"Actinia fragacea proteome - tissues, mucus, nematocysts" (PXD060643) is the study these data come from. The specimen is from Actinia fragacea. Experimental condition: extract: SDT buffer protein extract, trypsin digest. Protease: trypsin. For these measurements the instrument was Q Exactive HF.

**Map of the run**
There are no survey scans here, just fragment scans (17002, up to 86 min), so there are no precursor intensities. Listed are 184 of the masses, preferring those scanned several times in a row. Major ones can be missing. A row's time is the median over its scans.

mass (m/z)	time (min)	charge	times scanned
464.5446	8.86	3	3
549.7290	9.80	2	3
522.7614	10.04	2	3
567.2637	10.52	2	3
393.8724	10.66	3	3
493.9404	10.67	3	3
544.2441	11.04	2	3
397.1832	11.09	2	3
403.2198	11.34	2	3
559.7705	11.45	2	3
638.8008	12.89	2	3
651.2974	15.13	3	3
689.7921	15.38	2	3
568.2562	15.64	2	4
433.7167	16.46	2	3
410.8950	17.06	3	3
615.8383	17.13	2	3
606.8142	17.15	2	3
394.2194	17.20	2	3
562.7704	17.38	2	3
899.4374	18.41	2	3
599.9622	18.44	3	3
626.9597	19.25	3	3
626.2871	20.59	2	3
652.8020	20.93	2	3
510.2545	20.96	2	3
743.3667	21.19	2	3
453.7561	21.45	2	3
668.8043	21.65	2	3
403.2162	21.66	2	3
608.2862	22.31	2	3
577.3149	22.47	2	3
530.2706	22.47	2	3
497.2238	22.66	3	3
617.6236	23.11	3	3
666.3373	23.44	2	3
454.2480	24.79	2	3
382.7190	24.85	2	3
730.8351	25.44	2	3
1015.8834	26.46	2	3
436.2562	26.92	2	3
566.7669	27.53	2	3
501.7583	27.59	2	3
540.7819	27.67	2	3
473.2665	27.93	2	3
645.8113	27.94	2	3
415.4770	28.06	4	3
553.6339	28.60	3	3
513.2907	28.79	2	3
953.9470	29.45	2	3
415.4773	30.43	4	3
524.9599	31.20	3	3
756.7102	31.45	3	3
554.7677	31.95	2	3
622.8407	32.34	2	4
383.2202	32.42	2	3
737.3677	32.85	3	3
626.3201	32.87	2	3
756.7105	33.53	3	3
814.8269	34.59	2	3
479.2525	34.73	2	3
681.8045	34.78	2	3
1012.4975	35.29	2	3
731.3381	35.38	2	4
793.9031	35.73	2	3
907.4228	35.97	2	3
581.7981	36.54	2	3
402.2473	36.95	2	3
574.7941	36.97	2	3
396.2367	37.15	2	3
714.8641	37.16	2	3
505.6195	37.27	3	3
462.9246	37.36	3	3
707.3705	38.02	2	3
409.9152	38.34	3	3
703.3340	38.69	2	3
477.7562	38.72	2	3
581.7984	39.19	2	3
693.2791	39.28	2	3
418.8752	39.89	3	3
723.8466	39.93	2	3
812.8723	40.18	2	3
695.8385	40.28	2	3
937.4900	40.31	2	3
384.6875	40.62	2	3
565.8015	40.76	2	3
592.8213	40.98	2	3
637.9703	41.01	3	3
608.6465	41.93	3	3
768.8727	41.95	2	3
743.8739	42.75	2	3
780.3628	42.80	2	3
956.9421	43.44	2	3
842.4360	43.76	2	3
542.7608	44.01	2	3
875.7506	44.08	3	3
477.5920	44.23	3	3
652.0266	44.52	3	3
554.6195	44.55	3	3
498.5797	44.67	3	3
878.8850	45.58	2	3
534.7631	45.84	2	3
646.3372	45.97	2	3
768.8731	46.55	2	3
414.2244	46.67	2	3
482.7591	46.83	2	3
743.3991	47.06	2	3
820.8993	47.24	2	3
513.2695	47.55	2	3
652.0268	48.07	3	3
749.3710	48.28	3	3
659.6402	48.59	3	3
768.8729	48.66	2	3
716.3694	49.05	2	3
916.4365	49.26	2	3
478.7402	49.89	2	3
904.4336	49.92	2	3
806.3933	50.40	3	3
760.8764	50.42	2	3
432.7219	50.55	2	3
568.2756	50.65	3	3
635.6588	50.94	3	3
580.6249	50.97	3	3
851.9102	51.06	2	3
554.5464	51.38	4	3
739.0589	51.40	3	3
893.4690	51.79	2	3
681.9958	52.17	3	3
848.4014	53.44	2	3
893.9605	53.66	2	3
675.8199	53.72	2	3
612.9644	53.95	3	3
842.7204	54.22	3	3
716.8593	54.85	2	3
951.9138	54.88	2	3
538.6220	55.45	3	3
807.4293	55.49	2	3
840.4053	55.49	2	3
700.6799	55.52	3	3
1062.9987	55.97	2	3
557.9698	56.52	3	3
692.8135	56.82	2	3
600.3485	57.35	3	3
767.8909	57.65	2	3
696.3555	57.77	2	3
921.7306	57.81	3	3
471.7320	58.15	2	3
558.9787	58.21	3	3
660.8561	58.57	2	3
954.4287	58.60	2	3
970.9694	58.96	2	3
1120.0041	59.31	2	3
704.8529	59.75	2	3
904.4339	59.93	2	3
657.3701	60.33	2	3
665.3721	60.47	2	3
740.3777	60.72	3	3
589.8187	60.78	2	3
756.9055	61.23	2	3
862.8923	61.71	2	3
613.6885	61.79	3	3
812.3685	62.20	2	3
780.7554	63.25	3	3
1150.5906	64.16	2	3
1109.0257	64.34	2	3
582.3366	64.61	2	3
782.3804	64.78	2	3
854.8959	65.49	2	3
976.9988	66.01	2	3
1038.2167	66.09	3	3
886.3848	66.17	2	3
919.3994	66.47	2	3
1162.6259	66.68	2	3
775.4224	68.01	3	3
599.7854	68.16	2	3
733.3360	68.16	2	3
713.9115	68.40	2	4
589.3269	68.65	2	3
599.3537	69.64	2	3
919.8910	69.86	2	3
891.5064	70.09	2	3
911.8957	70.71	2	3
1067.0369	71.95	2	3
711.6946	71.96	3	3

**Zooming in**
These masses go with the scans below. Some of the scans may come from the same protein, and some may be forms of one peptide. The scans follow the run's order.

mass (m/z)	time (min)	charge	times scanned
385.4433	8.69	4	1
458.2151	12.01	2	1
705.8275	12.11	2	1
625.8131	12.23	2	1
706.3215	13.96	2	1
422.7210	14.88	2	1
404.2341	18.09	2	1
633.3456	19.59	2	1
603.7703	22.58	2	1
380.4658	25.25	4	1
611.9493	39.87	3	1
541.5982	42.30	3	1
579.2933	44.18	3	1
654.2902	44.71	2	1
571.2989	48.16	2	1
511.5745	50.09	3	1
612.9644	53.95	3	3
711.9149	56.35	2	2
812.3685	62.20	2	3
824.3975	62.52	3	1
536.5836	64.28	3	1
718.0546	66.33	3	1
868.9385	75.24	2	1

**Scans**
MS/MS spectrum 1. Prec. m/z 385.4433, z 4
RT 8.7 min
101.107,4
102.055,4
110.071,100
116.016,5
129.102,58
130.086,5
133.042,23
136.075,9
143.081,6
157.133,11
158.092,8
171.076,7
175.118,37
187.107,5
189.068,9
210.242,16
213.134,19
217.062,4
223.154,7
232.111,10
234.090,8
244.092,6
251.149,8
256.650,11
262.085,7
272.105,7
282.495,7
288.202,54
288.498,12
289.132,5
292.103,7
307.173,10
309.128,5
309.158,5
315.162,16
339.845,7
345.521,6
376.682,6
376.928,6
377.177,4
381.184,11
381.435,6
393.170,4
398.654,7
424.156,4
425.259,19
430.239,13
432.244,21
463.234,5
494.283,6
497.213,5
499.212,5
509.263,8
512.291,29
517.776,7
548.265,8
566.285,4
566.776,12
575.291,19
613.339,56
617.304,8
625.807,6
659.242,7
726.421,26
Annotated peaks:
| m/z | ion |
|---|---|
| 101.107 | a1 |
| 110.071 | immonium H |
| 133.042 | immonium C(cam) |
| 158.092 | y1-NH3 |
| 175.118 | y1 |
| 213.134 | y3++ |
| 223.154 | internal HL-CO |
| 234.090 | internal C(+57.02)T-CO |
| 251.149 | internal HL |
| 256.650 | y4++ |
| 262.085 | internal C(+57.02)T |
| 272.105 | b2-NH3 |
| 288.202 | y2 |
| 288.498 | y7+++ |
| 289.132 | b2 |
| 307.173 | y5++ |
| 309.128 | internal GNH |
| 345.521 | y9+++ |
| 381.184 | p-NH3++++ |
| 381.435 | p-NH3++++ isotope |
| 398.654 | b7-NH3++ |
| 424.156 | internal DGNH |
| 425.259 | y3 |
| 432.244 | y7++ |
| 494.283 | y4-H2O |
| 509.263 | y9-NH3++ |
| 512.291 | y4 |
| 517.776 | y9++ |
| 566.285 | y10-H2O++ |
| 566.776 | y10-NH3++ |
| 575.291 | y10++ |
| 613.339 | y5 |
| 617.304 | y11-NH3++ |
| 625.807 | y11++ |
| 659.242 | b6-NH3 |
| 726.421 | y6 |
Suggested sequence: KC(+57.02)TDGNHLTSHLR (near certain)
Source protein: Blue chromoprotein 2 (A0A1D7XF02, Actinia tenebrosa)

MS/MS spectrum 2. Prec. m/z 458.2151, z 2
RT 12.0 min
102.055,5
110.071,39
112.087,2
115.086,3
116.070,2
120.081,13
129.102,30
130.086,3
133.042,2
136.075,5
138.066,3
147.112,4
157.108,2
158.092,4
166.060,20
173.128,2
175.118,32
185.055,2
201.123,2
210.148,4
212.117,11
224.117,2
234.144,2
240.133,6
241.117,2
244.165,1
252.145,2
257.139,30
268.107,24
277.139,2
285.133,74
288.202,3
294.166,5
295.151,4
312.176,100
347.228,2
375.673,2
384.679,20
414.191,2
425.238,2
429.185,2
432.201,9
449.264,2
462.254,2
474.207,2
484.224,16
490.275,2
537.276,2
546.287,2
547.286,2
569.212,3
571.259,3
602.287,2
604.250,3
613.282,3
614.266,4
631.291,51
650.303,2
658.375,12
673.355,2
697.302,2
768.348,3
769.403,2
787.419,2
Annotated peaks:
| m/z | ion |
|---|---|
| 110.071 | immonium H |
| 112.087 | immonium R-NH3 |
| 120.081 | immonium F |
| 157.108 | y1-H2O |
| 158.092 | y1-NH3 |
| 175.118 | y1 |
| 257.139 | a2 |
| 285.133 | b2 |
| 294.166 | y2-H2O |
| 295.151 | y2-NH3 |
| 312.176 | y2 |
| 375.673 | y6-H2O++ |
| 384.679 | y6++ |
| 414.191 | b3-H2O |
| 432.201 | b3 |
| 484.224 | y4 |
| 604.250 | b5 |
| 613.282 | y5-H2O |
| 614.266 | y5-NH3 |
| 631.291 | y5 |
| 768.348 | y6 |
Suggested sequence: FHFGDHR (near certain)
Source protein: Blue chromoprotein 2 (A0A1D7XF02, Actinia tenebrosa)

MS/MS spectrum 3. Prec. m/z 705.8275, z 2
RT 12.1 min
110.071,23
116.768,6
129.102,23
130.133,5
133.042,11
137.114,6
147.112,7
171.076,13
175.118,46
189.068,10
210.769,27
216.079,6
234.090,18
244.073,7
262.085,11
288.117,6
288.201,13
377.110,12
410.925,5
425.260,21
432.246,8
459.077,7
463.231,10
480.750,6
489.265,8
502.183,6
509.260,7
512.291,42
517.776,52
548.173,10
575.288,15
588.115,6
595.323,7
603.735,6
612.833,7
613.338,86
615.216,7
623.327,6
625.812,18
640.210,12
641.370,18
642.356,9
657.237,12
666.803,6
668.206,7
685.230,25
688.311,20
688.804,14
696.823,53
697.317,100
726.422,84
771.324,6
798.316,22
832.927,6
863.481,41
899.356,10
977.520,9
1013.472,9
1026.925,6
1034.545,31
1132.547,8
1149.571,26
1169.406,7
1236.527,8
Against scan 1, the neutral mass is about 128.10 Da lighter. Shared peaks include scan 1's y3, y4, y5, y6, y7++, y9++, y10++ and y11++.
Annotated peaks:
| m/z | ion |
|---|---|
| 110.071 | immonium H |
| 133.042 | a1 |
| 175.118 | y1 |
| 234.090 | a2 |
| 244.073 | b2-H2O |
| 262.085 | b2 |
| 288.201 | y2 |
| 377.110 | b3 |
| 425.260 | y3 |
| 432.246 | y7++ |
| 480.750 | y8-NH3++ |
| 489.265 | y8++ |
| 509.260 | y9-NH3++ |
| 512.291 | y4 |
| 517.776 | y9++ |
| 548.173 | b5 |
| 575.288 | y10++ |
| 595.323 | y5-H2O |
| 613.338 | y5 |
| 625.812 | y11++ |
| 657.237 | a6 |
| 668.206 | b6-NH3 |
| 685.230 | b6 |
| 696.823 | p-H2O++ |
| 697.317 | p-NH3++ |
| 726.422 | y6 |
| 798.316 | b7 |
| 863.481 | y7 |
| 899.356 | b8 |
| 977.520 | y8 |
| 1034.545 | y9 |
| 1132.547 | y10-NH3 |
| 1149.571 | y10 |
| 1236.527 | b11 |
Suggested sequence: C(+57.02)TDGNHLTSHLR (very likely)
Source protein: Blue chromoprotein 2 (A0A1D7XF02, Actinia tenebrosa)

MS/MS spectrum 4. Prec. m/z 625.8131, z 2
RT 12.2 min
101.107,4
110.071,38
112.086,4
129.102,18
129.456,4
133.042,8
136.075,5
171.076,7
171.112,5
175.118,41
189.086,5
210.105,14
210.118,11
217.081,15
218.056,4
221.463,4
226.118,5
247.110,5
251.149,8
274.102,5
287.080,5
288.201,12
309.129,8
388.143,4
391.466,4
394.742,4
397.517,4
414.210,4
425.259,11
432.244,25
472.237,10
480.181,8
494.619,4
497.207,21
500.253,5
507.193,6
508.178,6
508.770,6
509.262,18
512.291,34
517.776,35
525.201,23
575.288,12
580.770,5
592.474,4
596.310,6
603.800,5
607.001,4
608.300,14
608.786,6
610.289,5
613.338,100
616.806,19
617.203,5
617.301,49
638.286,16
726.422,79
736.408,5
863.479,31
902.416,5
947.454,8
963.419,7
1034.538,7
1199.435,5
Relative to scan 3, the neutral mass is about 160.03 Da lighter. Recurring here: scan 3's y4, y5, y6, y7, y7++, y9, y9++ and y10++. Moved by the same mass: scan 3's b3 to 217.081 (b2 here), b5 to 388.143 (b4 here), b6 to 525.201 (b5 here), b7 to 638.286 (b6 here).
Annotated peaks:
| m/z | ion |
|---|---|
| 110.071 | immonium H |
| 112.086 | immonium R-NH3 |
| 175.118 | y1 |
| 189.086 | a2 |
| 217.081 | b2 |
| 251.149 | internal HL |
| 274.102 | b3 |
| 288.201 | y2 |
| 309.129 | internal GNH |
| 388.143 | b4 |
| 425.259 | y3 |
| 432.244 | y7++ |
| 497.207 | a5 |
| 507.193 | b5-H2O |
| 508.178 | b5-NH3 |
| 508.770 | y9-H2O++ |
| 509.262 | y9-NH3++ |
| 512.291 | y4 |
| 517.776 | y9++ |
| 525.201 | b5 |
| 575.288 | y10++ |
| 596.310 | y5-NH3 |
| 610.289 | a6 |
| 613.338 | y5 |
| 616.806 | p-H2O++ |
| 617.301 | p-NH3++ |
| 638.286 | b6 |
| 726.422 | y6 |
| 863.479 | y7 |
| 963.419 | b9 |
| 1034.538 | y9 |
Suggested sequence: TDGNHLTSHLR (near certain)
Source protein: Blue chromoprotein 2 (A0A1D7XF02, Actinia tenebrosa)

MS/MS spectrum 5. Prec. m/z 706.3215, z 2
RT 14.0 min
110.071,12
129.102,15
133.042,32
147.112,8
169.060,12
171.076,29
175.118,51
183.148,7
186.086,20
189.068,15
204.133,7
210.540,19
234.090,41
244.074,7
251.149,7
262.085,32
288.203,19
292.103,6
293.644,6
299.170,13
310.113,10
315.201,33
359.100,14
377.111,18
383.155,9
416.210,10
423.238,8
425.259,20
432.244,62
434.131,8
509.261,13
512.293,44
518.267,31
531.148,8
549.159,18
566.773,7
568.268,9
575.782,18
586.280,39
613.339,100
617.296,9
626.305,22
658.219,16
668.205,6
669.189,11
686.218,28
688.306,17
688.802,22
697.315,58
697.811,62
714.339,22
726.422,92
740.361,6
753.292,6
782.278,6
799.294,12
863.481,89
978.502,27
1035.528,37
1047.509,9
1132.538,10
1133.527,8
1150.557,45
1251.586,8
Against scan 3, the neutral mass is about 0.99 Da heavier. Shared peaks include that scan's y1, y2, y3, y4, y5, y6, y7 and y7++. Moved by the same mass: that scan's b5 to 549.159, b6 to 686.218, b7 to 799.294, y8 to 978.502, y9 to 1035.528.
Annotated peaks:
| m/z | ion |
|---|---|
| 110.071 | immonium H |
| 133.042 | a1 |
| 175.118 | y1 |
| 234.090 | a2 |
| 244.074 | b2-H2O |
| 251.149 | internal HL |
| 262.085 | b2 |
| 288.203 | y2 |
| 310.113 | internal GN(+0.98)H |
| 359.100 | b3-H2O |
| 377.111 | b3 |
| 423.238 | y7-H2O++ |
| 425.259 | y3 |
| 432.244 | y7++ |
| 434.131 | b4 |
| 509.261 | y9-H2O++ |
| 512.293 | y4 |
| 518.267 | y9++ |
| 531.148 | b5-H2O |
| 549.159 | b5 |
| 566.773 | y10-H2O++ |
| 575.782 | y10++ |
| 613.339 | y5 |
| 617.296 | y11-H2O++ |
| 626.305 | y11++ |
| 658.219 | a6 |
| 668.205 | b6-H2O |
| 669.189 | b6-NH3 |
| 686.218 | b6 |
| 697.315 | p-H2O++ |
| 697.811 | p-NH3++ |
| 726.422 | y6 |
| 782.278 | b7-NH3 |
| 799.294 | b7 |
| 863.481 | y7 |
| 978.502 | y8 |
| 1035.528 | y9 |
| 1132.538 | y10-H2O |
| 1133.527 | y10-NH3 |
| 1150.557 | y10 |
Suggested sequence: C(+57.02)TDGN(+0.98)HLTSHLR (near certain)
Source protein: Blue chromoprotein 2 (A0A1D7XF02, Actinia tenebrosa)

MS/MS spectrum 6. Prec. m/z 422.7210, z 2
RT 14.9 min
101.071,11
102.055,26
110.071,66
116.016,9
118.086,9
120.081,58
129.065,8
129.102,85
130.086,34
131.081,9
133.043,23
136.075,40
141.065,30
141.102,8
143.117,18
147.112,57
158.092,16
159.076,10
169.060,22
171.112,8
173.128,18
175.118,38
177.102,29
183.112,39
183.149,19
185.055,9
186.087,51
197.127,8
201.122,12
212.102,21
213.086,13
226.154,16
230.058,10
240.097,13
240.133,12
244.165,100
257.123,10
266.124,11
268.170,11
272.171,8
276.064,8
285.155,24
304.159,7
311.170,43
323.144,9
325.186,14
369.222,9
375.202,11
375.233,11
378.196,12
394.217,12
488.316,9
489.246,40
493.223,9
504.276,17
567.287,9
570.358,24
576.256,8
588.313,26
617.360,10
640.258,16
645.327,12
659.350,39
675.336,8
Annotated peaks:
| m/z | ion |
|---|---|
| 129.102 | y1-H2O |
| 130.086 | y1-NH3 |
| 147.112 | y1 |
| 158.092 | a2 |
| 169.060 | b2-NH3 |
| 186.087 | b2 |
| 226.154 | y2-H2O |
| 240.097 | b3-NH3 |
| 244.165 | y2 |
| 257.123 | b3 |
| 285.155 | internal NAV |
| 375.202 | y3 |
| 489.246 | y4 |
| 588.313 | y5 |
| 659.350 | y6 |
Suggested sequence: ANAVNMPK (near certain)
Source protein: Blue chromoprotein 2 (A0A1D7XF02, Actinia tenebrosa)

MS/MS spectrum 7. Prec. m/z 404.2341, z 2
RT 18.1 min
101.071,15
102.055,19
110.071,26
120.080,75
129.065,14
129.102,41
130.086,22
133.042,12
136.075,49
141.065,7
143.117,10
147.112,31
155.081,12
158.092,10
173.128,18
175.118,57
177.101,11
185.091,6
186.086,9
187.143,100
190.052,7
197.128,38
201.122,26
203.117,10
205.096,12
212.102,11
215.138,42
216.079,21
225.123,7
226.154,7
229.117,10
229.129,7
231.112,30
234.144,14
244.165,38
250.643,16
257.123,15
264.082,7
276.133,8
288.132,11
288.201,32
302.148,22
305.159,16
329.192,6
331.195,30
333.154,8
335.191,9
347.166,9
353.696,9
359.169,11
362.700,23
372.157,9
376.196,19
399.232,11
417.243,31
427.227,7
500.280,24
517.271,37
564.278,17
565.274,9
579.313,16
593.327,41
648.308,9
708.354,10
Annotated peaks:
| m/z | ion |
|---|---|
| 129.102 | y1-H2O |
| 130.086 | y1-NH3 |
| 136.075 | immonium Y |
| 147.112 | y1 |
| 187.143 | a2 |
| 197.128 | b2-H2O |
| 215.138 | b2 |
| 226.154 | y2-H2O |
| 244.165 | y2 |
| 331.195 | y3 |
| 593.327 | y5 |
Suggested sequence: TIYVSPK (very likely)
Source protein: Uncharacterized protein LOC116298950 isoform X1 (LOC116298950, A0A6P8I809, Actinia tenebrosa)

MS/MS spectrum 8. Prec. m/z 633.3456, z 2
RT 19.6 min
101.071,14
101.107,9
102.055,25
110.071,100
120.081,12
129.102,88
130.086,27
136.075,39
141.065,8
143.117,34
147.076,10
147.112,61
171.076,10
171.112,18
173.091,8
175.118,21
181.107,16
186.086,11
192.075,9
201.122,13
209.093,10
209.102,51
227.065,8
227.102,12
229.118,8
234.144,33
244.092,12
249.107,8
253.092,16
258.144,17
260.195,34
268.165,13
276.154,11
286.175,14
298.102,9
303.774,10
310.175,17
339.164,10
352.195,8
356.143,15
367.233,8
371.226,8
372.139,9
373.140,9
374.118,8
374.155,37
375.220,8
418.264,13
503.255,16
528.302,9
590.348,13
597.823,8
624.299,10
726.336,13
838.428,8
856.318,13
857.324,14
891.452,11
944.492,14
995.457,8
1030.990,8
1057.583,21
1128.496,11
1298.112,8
Annotated peaks:
| m/z | ion |
|---|---|
| 101.071 | immonium Q |
| 101.107 | immonium K |
| 102.055 | immonium E |
| 110.071 | immonium H |
| 129.102 | y1-H2O |
| 130.086 | y1-NH3 |
| 147.112 | y1 |
| 181.107 | a2 |
| 209.102 | b2 |
| 258.144 | y2-H2O |
| 276.154 | y2 |
| 375.220 | y3 |
| 597.823 | y10++ |
| 891.452 | b8 |
| 944.492 | y8 |
| 1057.583 | y9 |
Suggested sequence: AHLEQQLAVEK (very likely)
Source protein: TATA element modulatory factor-like (LOC116298890, A0A6P8IDA1, Actinia tenebrosa)

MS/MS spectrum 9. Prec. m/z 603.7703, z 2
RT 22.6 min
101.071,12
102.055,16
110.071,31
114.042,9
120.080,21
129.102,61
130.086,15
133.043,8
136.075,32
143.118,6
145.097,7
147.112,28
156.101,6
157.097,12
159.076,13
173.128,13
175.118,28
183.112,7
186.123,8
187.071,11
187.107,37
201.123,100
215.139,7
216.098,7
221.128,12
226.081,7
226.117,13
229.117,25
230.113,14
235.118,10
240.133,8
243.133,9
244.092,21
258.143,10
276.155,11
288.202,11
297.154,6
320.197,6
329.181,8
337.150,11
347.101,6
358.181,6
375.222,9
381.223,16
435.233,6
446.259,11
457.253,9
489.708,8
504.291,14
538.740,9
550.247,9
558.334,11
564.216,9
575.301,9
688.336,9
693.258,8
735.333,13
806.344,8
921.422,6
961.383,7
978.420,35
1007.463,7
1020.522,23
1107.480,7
Annotated peaks: none made
Suggested sequence: none found

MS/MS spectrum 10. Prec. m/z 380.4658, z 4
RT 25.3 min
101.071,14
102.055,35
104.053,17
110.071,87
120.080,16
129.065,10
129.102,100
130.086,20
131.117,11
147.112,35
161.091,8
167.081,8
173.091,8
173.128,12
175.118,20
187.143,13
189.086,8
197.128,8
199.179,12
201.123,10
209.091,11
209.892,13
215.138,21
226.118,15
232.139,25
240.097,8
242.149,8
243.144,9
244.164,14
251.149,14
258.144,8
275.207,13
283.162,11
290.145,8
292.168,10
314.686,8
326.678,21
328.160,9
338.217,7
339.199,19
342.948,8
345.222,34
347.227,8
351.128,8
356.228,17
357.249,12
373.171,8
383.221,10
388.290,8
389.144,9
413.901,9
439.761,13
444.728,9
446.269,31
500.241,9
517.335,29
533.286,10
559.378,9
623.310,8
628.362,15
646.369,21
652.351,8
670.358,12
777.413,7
Annotated peaks:
| m/z | ion |
|---|---|
| 102.055 | immonium E |
| 110.071 | immonium H |
| 175.118 | y1 |
| 226.118 | b2-H2O |
| 232.139 | y2 |
| 283.162 | y5-H2O++ |
| 292.168 | y5++ |
| 326.678 | y6-H2O++ |
| 345.222 | y3 |
| 373.171 | b3 |
| 383.221 | y7-H2O++ |
| 439.761 | y8-H2O++ |
| 446.269 | y4 |
| 623.310 | b5 |
| 652.351 | y6-H2O |
| 670.358 | y6 |
Suggested sequence: DKEIHLLSHTIGR (near certain)
Source protein: THAP domain-containing protein 4-like (LOC116291169, A0A6P8HNA9, Actinia tenebrosa)
Looks chimeric with: KNLEQQMEELKK, 4+, precursor 380.21. Ions: y1 147.112, b2 243.144, y2 275.207, b3 356.228, y3 388.290, y4 517.335, y5 646.369, y6 777.413

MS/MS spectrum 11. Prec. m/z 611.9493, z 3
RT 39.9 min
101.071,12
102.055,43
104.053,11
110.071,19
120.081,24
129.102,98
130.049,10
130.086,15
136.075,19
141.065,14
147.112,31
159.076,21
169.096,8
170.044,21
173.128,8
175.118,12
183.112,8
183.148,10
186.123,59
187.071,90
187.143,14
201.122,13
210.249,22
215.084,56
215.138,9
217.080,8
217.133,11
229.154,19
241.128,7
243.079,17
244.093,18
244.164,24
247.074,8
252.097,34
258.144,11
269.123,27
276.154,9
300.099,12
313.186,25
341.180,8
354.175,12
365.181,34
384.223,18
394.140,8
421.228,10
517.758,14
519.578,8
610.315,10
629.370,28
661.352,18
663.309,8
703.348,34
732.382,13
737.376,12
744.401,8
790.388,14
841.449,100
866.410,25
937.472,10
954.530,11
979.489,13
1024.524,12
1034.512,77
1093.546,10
Annotated peaks:
| m/z | ion |
|---|---|
| 101.071 | immonium Q |
| 102.055 | immonium E |
| 120.081 | immonium F |
| 129.102 | y1-H2O |
| 130.086 | y1-NH3 |
| 147.112 | y1 |
| 215.084 | a2 |
| 243.079 | b2 |
| 244.093 | internal GEG |
| 258.144 | y2-H2O |
| 276.154 | y2 |
| 300.099 | b3 |
| 517.758 | y9++ |
| 610.315 | y11++ |
| 661.352 | y6 |
| 703.348 | y13++ |
| 790.388 | y7 |
| 1034.512 | y9 |
Suggested sequence: C(+39.99)VGEGEGKPFEGTQVEK (likely)
Source protein: Blue chromoprotein 2 (A0A1D7XF02, Actinia tenebrosa), if the peptide is right

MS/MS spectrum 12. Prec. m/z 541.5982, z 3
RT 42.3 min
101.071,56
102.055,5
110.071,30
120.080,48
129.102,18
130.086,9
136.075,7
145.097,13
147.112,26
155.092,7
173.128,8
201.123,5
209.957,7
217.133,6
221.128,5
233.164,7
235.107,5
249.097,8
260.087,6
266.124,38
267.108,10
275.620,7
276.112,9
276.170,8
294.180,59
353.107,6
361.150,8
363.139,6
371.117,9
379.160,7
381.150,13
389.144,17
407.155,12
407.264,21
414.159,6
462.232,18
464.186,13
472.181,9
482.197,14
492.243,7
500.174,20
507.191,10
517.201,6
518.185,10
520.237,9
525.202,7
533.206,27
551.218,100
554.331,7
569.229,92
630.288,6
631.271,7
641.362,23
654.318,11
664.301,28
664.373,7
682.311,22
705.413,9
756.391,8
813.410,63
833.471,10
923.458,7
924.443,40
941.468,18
Annotated peaks:
| m/z | ion |
|---|---|
| 101.071 | immonium Q |
| 110.071 | immonium H |
| 120.080 | immonium F |
| 129.102 | y1-H2O |
| 130.086 | y1-NH3 |
| 147.112 | y1 |
| 173.128 | internal SI-CO |
| 201.123 | internal SI |
| 235.107 | internal SF |
| 249.097 | b2-NH3 |
| 260.087 | internal GDS |
| 266.124 | b2 |
| 276.112 | b5-H2O++ |
| 276.170 | y2-H2O |
| 294.180 | y2 |
| 363.139 | b3-H2O |
| 381.150 | b3 |
| 407.155 | internal GDSF |
| 407.264 | y3 |
| 462.232 | y8-H2O++ |
| 464.186 | b4-H2O |
| 482.197 | b4 |
| 551.218 | b5-H2O |
| 554.331 | y4 |
| 569.229 | b5 |
| 641.362 | y5 |
| 654.318 | a6 |
| 664.301 | b6-H2O |
| 682.311 | b6 |
| 756.391 | y6 |
| 813.410 | y7 |
| 923.458 | y8-H2O |
| 924.443 | y8-NH3 |
| 941.468 | y8 |
Suggested sequence: HQDTSIQGDSFIFK (near certain)
Source protein: Blue chromoprotein 2 (A0A1D7XF02, Actinia tenebrosa)

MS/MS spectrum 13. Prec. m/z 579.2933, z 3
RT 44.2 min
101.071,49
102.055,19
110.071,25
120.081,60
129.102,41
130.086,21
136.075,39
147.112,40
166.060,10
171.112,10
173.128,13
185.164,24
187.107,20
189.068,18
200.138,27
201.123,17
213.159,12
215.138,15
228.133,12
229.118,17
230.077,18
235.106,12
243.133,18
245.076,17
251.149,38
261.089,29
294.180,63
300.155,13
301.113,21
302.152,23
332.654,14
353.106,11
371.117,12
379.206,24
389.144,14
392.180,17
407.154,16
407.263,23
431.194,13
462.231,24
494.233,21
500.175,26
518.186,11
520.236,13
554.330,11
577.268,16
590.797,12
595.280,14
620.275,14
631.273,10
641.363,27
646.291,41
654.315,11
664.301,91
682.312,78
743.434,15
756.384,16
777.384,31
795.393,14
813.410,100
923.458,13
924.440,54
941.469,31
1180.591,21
Compared with scan 12, this peptide measures about 113.09 Da heavier. Recurring here: that scan's y1, y2, y3, y4, y5, y6, y7 and y8. Shifted by that mass: that scan's b2 to 379.206 (b3 here), b3 to 494.233 (b4 here), b4 to 595.280 (b5 here), b5 to 682.312 (b6 here), b6 to 795.393 (b7 here).
Annotated peaks:
| m/z | ion |
|---|---|
| 101.071 | immonium Q |
| 110.071 | immonium H |
| 120.081 | immonium F |
| 129.102 | y1-H2O |
| 130.086 | y1-NH3 |
| 147.112 | y1 |
| 173.128 | internal SI-CO |
| 201.123 | internal SI |
| 235.106 | internal SF |
| 251.149 | b2 |
| 294.180 | y2 |
| 301.113 | internal QGD |
| 332.654 | b6-H2O++ |
| 379.206 | b3 |
| 407.154 | internal GDSF |
| 407.263 | y3 |
| 462.231 | b8++ |
| 494.233 | b4 |
| 554.330 | y4 |
| 577.268 | b5-H2O |
| 595.280 | b5 |
| 641.363 | y5 |
| 654.315 | a6 |
| 664.301 | b6-H2O |
| 682.312 | b6 |
| 756.384 | y6 |
| 777.384 | b7-H2O |
| 795.393 | b7 |
| 813.410 | y7 |
| 923.458 | b8 |
| 924.440 | y8-NH3 |
| 941.469 | y8 |
Suggested sequence: IHQDTSIQGDSFIFK (near certain)
Source protein: Blue chromoprotein 2 (A0A1D7XF02, Actinia tenebrosa)

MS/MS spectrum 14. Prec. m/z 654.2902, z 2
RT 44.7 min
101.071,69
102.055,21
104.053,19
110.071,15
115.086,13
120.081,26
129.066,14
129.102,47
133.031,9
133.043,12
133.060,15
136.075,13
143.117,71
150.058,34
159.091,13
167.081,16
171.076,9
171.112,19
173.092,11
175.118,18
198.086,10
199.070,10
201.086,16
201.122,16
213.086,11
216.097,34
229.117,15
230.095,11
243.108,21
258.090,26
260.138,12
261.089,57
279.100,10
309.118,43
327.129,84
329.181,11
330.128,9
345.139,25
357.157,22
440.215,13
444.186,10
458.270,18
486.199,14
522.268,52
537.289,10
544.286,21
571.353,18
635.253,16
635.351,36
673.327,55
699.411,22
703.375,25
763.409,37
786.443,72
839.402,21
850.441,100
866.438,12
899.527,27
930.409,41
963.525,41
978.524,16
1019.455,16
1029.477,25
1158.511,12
Annotated peaks:
| m/z | ion |
|---|---|
| 102.055 | immonium E |
| 104.053 | immonium M |
| 133.043 | immonium C(cam) |
| 150.058 | y1 |
| 159.091 | immonium W |
| 261.089 | y2-H2O |
| 279.100 | y2 |
| 544.286 | b5 |
| 635.253 | y5 |
| 673.327 | b6 |
| 930.409 | b8 |
| 1029.477 | b9 |
| 1158.511 | b10 |
Suggested sequence: KTAGWEPC(+57.02)VEM (near certain)
Source protein: Blue chromoprotein 2 (A0A1D7XF02, Actinia tenebrosa)

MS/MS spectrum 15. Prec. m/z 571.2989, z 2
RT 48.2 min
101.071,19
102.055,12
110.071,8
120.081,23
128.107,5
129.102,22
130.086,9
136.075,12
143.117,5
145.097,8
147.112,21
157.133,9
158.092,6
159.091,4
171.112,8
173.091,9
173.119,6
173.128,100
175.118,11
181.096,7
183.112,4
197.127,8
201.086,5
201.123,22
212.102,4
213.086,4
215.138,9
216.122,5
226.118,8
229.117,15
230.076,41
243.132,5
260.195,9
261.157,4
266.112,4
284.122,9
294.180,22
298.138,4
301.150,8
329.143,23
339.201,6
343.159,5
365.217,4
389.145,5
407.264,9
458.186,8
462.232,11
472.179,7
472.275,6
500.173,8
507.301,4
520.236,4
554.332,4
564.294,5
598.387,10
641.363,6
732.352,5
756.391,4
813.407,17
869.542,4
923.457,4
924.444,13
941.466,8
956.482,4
Relative to scan 12, the neutral mass is about 481.19 Da lighter. Recurring here: scan 12's y1, y2, y3, y4, y5, y6, y7 and y8. Shifted by that mass: that scan's b6 to 201.123 (b2 here).
Annotated peaks:
| m/z | ion |
|---|---|
| 101.071 | immonium Q |
| 120.081 | immonium F |
| 129.102 | y1-H2O |
| 130.086 | y1-NH3 |
| 147.112 | y1 |
| 173.128 | a2 |
| 183.112 | b2-H2O |
| 201.123 | b2 |
| 261.157 | internal FI |
| 294.180 | y2 |
| 407.264 | y3 |
| 462.232 | y8-H2O++ |
| 554.332 | y4 |
| 641.363 | y5 |
| 756.391 | y6 |
| 813.407 | y7 |
| 923.457 | y8-H2O |
| 924.444 | y8-NH3 |
| 941.466 | y8 |
Suggested sequence: SIQGDSFIFK (near certain)
Source protein: Blue chromoprotein 2 (A0A1D7XF02, Actinia tenebrosa)

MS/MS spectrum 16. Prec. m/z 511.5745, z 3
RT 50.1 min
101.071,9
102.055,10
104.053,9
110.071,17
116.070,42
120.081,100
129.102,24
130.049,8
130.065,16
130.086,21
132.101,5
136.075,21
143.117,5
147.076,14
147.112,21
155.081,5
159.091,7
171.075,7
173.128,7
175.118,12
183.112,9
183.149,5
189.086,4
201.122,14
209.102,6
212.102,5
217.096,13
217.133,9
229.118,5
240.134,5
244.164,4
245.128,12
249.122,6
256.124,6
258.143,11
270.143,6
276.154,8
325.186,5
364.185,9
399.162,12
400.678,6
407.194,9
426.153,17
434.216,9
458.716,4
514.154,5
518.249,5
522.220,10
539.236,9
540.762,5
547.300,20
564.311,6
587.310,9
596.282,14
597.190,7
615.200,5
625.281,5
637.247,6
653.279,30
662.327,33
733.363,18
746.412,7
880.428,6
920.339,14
Annotated peaks:
| m/z | ion |
|---|---|
| 101.071 | immonium Q |
| 104.053 | immonium M |
| 110.071 | immonium H |
| 120.081 | immonium F |
| 175.118 | y1 |
| 209.102 | b2 |
| 400.678 | b7++ |
| 426.153 | b4 |
| 434.216 | y3 |
| 539.236 | b5 |
| 547.300 | y4 |
| 625.281 | a6 |
| 653.279 | b6 |
| 662.327 | y5 |
| 733.363 | y6 |
| 880.428 | y7 |
Suggested sequence: HAC(+57.02)GLNFADLMQR (near certain)
Source protein: Synaptic vesicle membrane protein VAT-1 homolog (LOC116295166, A0A6P8I1L8, Actinia tenebrosa)

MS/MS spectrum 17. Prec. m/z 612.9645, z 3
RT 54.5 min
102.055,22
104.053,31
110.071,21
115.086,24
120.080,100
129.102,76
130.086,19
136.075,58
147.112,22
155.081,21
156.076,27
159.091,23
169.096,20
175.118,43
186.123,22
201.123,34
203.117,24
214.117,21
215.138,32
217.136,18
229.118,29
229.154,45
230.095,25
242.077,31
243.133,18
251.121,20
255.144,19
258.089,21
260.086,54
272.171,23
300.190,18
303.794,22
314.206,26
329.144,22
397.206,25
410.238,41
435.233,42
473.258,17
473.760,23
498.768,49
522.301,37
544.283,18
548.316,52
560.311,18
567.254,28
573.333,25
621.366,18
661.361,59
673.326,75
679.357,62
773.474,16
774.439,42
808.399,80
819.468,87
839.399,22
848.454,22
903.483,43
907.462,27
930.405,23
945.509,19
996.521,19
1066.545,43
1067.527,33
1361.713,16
Against scan 14, this peptide measures about 529.31 Da heavier. The peaks in common include scan 14's b5, b6 and b8. Shifted by that mass: that scan's y1 to 679.357 (y5 here), y2 to 808.399 (y6 here).
Annotated peaks:
| m/z | ion |
|---|---|
| 102.055 | immonium E |
| 104.053 | immonium M |
| 136.075 | immonium Y |
| 159.091 | immonium W |
| 175.118 | y1 |
| 255.144 | y2-NH3 |
| 272.171 | y2 |
| 435.233 | y3 |
| 544.283 | b5 |
| 548.316 | y4 |
| 673.326 | b6 |
| 679.357 | y5 |
| 808.399 | y6 |
| 907.462 | y7 |
| 930.405 | b8 |
Suggested sequence: KTAGWEPC(+57.02)VEMLYPR (near certain)
Source protein: Blue chromoprotein 2 (A0A1D7XF02, Actinia tenebrosa)

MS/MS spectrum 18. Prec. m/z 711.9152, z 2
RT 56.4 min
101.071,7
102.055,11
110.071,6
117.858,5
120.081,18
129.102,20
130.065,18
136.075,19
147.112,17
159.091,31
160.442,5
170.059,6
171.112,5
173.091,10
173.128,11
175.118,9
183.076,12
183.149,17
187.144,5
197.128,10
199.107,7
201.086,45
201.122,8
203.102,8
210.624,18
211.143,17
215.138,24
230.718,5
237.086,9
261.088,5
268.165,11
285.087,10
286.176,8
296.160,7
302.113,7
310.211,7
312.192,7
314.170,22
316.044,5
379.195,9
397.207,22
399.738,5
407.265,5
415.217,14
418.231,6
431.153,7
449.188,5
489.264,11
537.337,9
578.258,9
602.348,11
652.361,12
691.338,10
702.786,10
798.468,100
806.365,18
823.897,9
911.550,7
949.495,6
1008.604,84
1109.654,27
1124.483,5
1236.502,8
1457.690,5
Annotated peaks:
| m/z | ion |
|---|---|
| 101.071 | immonium Q |
| 102.055 | a1 |
| 129.102 | y1-H2O |
| 147.112 | y1 |
| 171.112 | internal TP-CO |
| 173.091 | a2 |
| 183.076 | b2-H2O |
| 183.149 | internal PI-CO |
| 187.144 | internal IT-CO |
| 197.128 | internal PV |
| 199.107 | internal TP |
| 201.086 | b2 |
| 211.143 | internal PI |
| 215.138 | internal IT |
| 286.176 | a3 |
| 296.160 | b3-H2O |
| 310.211 | internal IPV |
| 312.192 | internal ITP |
| 314.170 | b3 |
| 397.207 | b4-H2O |
| 399.738 | y7++ |
| 407.265 | internal PIPV |
| 415.217 | b4 |
| 489.264 | y4 |
| 537.337 | internal PVIQV |
| 602.348 | y5 |
| 652.361 | internal PVIQVD |
| 798.468 | y7 |
| 911.550 | y8 |
| 1008.604 | y9 |
| 1109.654 | y10 |
Suggested sequence: EAITPIPVIQVDK (near certain)
Source protein: Branchpoint-bridging protein (LOC116298489, A0A6P8IBH1, Actinia tenebrosa)

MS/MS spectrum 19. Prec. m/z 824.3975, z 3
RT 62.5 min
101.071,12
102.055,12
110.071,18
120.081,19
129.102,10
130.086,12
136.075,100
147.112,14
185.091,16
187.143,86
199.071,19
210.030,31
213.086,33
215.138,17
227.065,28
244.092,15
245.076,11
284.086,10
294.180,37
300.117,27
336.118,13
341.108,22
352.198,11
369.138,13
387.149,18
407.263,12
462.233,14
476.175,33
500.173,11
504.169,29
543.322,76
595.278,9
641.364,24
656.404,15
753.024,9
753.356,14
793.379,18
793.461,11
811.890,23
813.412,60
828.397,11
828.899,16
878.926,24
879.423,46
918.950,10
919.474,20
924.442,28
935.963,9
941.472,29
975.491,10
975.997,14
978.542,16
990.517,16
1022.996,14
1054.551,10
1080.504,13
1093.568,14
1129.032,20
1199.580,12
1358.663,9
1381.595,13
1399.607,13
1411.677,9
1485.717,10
Compared with scan 13, the neutral mass is about 735.31 Da heavier. Shared peaks include scan 13's y1, y2, y3, y5, y7 and y8.
Annotated peaks:
| m/z | ion |
|---|---|
| 101.071 | immonium Q |
| 102.055 | a1 |
| 110.071 | immonium H |
| 120.081 | immonium F |
| 129.102 | y1-H2O |
| 130.086 | y1-NH3 |
| 136.075 | immonium Y |
| 147.112 | y1 |
| 187.143 | internal LT-CO |
| 215.138 | internal LT |
| 227.065 | b2-H2O |
| 244.092 | internal QD |
| 245.076 | b2 |
| 284.086 | b3-H2O |
| 294.180 | y2 |
| 341.108 | b4-H2O |
| 352.198 | internal TIH |
| 407.263 | y3 |
| 462.233 | y8-H2O++ |
| 504.169 | b5-H2O |
| 641.364 | y5 |
| 811.890 | y14++ |
| 813.412 | y7 |
| 918.950 | y16++ |
| 924.442 | y8-NH3 |
| 941.472 | y8 |
| 975.491 | y17++ |
| 975.997 | y17++ isotope |
| 1054.551 | y9 |
| 1399.607 | b13-H2O |
| 1485.717 | y13 |
Suggested sequence: EDGGYLTIHQDTSIQGDSFIFK (near certain)
Source protein: Blue chromoprotein 2 (A0A1D7XF02, Actinia tenebrosa)

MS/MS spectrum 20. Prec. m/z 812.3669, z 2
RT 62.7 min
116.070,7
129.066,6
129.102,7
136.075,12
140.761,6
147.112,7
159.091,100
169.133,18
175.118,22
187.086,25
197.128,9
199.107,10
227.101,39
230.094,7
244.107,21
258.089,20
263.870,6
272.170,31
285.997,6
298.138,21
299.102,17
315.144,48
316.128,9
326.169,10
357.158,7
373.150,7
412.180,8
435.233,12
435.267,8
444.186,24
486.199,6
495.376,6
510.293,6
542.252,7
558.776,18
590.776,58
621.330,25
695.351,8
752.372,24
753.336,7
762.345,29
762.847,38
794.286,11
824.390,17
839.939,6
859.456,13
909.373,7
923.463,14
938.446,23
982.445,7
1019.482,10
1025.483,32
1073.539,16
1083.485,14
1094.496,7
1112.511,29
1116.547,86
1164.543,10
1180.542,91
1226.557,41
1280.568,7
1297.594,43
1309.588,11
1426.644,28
Compared with scan 17, this peptide measures about 213.15 Da lighter. Shared peaks include that scan's y1, y2 and y3.
Annotated peaks:
| m/z | ion |
|---|---|
| 129.066 | b2 |
| 136.075 | immonium Y |
| 159.091 | immonium W |
| 175.118 | y1 |
| 272.170 | y2 |
| 315.144 | b3 |
| 357.158 | internal PC(+57.02)V |
| 373.150 | internal GWE |
| 435.233 | y3 |
| 444.186 | b4 |
| 486.199 | internal EPC(+57.02)V |
| 542.252 | y8++ |
| 558.776 | y9-CH4SO++ |
| 590.776 | y9++ |
| 695.351 | y5 |
| 824.390 | y6 |
| 923.463 | y7 |
| 1083.485 | y8 |
| 1116.547 | y9-CH4SO |
| 1180.542 | y9 |
| 1309.588 | y10 |
Suggested sequence: AGWEPC(+57.02)VEM(+15.99)LYPR (near certain)
Source protein: Blue chromoprotein 2 (A0A1D7XF02, Actinia tenebrosa)

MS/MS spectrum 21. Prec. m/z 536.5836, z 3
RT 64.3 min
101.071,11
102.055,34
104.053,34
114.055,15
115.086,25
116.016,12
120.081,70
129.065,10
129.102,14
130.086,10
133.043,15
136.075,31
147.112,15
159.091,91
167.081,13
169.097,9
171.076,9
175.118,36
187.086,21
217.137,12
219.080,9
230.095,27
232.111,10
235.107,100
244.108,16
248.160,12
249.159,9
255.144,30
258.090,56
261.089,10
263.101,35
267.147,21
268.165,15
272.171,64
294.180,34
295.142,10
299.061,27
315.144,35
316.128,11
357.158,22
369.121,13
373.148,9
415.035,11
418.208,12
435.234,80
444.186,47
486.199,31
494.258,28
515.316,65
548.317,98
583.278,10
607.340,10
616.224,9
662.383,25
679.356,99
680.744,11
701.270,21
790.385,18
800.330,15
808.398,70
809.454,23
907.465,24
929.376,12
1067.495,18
Against scan 20, the neutral mass is about 15.99 Da lighter. Recurring here: that scan's b2, b3, b4, y1, y2 and y3. Moved by the same mass: that scan's y5 to 679.356, y6 to 808.398, y7 to 907.465, y8 to 1067.495.
Annotated peaks:
| m/z | ion |
|---|---|
| 101.071 | a2 |
| 102.055 | immonium E |
| 104.053 | immonium M |
| 129.065 | b2 |
| 133.043 | immonium C(cam) |
| 136.075 | immonium Y |
| 159.091 | immonium W |
| 175.118 | y1 |
| 230.095 | internal PC(+57.02)-CO |
| 244.108 | internal GW |
| 255.144 | y2-NH3 |
| 258.090 | internal PC(+57.02) |
| 261.089 | internal EM |
| 272.171 | y2 |
| 315.144 | b3 |
| 316.128 | internal WE |
| 357.158 | internal PC(+57.02)V |
| 373.148 | internal GWE |
| 418.208 | y3-NH3 |
| 435.234 | y3 |
| 444.186 | b4 |
| 486.199 | internal EPC(+57.02)V |
| 548.317 | y4 |
| 679.356 | y5 |
| 701.270 | b6 |
| 790.385 | y6-H2O |
| 800.330 | b7 |
| 808.398 | y6 |
| 907.465 | y7 |
| 929.376 | b8 |
| 1067.495 | y8 |
Suggested sequence: AGWEPC(+57.02)VEMLYPR (near certain)
Source protein: Blue chromoprotein 2 (A0A1D7XF02, Actinia tenebrosa)

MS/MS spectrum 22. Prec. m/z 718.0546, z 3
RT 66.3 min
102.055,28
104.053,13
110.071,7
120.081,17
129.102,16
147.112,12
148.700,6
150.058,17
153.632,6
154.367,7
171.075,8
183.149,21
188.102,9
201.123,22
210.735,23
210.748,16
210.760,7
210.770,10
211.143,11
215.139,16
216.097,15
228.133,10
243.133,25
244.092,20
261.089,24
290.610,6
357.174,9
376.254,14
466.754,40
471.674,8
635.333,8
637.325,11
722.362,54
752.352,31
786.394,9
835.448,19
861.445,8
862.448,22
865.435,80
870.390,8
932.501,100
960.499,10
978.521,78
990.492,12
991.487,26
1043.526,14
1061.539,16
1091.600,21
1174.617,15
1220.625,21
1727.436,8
Annotated peaks: none made
Suggested sequence: no peptide assigned

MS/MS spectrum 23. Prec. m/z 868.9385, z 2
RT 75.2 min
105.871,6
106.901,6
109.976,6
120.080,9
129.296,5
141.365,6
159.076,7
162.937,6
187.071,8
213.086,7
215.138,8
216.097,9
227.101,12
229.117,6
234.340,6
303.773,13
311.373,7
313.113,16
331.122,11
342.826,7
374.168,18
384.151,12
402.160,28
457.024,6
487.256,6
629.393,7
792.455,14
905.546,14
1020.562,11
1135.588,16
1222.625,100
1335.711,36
Annotated peaks:
| m/z | ion |
|---|---|
| 159.076 | a2 |
| 187.071 | b2 |
| 216.097 | internal ASG |
| 229.117 | internal DL |
| 313.113 | b4-H2O |
| 331.122 | b4 |
| 374.168 | a5 |
| 384.151 | b5-H2O |
| 402.160 | b5 |
| 629.393 | y5 |
| 792.455 | y6 |
| 905.546 | y7 |
| 1020.562 | y8 |
| 1135.588 | y9 |
| 1222.625 | y10 |
| 1335.711 | y11 |
Suggested sequence: DASGAISDDLYEIVLR (near certain)
Source protein: G-protein-signaling modulator 2-like (LOC116303052, A0A6P8IPR8, Actinia tenebrosa)

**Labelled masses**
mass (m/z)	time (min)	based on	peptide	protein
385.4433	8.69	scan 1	KC(+57.02)TDGNHLTSHLR	Blue chromoprotein 2 (A0A1D7XF02)
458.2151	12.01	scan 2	FHFGDHR	Blue chromoprotein 2 (A0A1D7XF02)
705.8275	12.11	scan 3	C(+57.02)TDGNHLTSHLR	Blue chromoprotein 2 (A0A1D7XF02)
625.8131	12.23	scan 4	TDGNHLTSHLR	Blue chromoprotein 2 (A0A1D7XF02)
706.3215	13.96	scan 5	C(+57.02)TDGN(+0.98)HLTSHLR	Blue chromoprotein 2 (A0A1D7XF02)
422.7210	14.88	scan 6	ANAVNMPK	Blue chromoprotein 2 (A0A1D7XF02)
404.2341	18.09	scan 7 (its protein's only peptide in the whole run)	TIYVSPK	Uncharacterized protein LOC116298950 isoform X1 (A0A6P8I809) (rests on one peptide)
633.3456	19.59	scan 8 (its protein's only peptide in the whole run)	AHLEQQLAVEK	TATA element modulatory factor-like (A0A6P8IDA1) (rests on one peptide)
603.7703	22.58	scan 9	unknown	-
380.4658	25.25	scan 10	DKEIHLLSHTIGR	THAP domain-containing protein 4-like (A0A6P8HNA9)
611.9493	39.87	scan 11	C(+39.99)VGEGEGKPFEGTQVEK (uncertain)	Blue chromoprotein 2 (A0A1D7XF02), if the peptide is right
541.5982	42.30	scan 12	HQDTSIQGDSFIFK	Blue chromoprotein 2 (A0A1D7XF02)
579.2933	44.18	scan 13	IHQDTSIQGDSFIFK	Blue chromoprotein 2 (A0A1D7XF02)
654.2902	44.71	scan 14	KTAGWEPC(+57.02)VEM	Blue chromoprotein 2 (A0A1D7XF02)
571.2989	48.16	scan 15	SIQGDSFIFK	Blue chromoprotein 2 (A0A1D7XF02)
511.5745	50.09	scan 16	HAC(+57.02)GLNFADLMQR	Synaptic vesicle membrane protein VAT-1 homolog (A0A6P8I1L8)
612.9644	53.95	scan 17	KTAGWEPC(+57.02)VEMLYPR	Blue chromoprotein 2 (A0A1D7XF02)
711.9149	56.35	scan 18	EAITPIPVIQVDK	Branchpoint-bridging protein (A0A6P8IBH1)
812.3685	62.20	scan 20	AGWEPC(+57.02)VEM(+15.99)LYPR	Blue chromoprotein 2 (A0A1D7XF02)
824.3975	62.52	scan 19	EDGGYLTIHQDTSIQGDSFIFK	Blue chromoprotein 2 (A0A1D7XF02)
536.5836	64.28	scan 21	AGWEPC(+57.02)VEMLYPR	Blue chromoprotein 2 (A0A1D7XF02)
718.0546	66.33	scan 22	unknown	-
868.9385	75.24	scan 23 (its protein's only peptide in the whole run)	DASGAISDDLYEIVLR	G-protein-signaling modulator 2-like (A0A6P8IPR8) (rests on one peptide)

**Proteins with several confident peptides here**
- Scans 1, 2, 3, 4, 5, 6, 12, 13, 14, 15, 17, 19, 20 and 21: 12 peptides of Blue chromoprotein 2 (A0A1D7XF02, Actinia tenebrosa). These scans cover residues 97-118, 136-150, 163-175 and 184-198 of its 232 residues. Scan 11 may belong here too.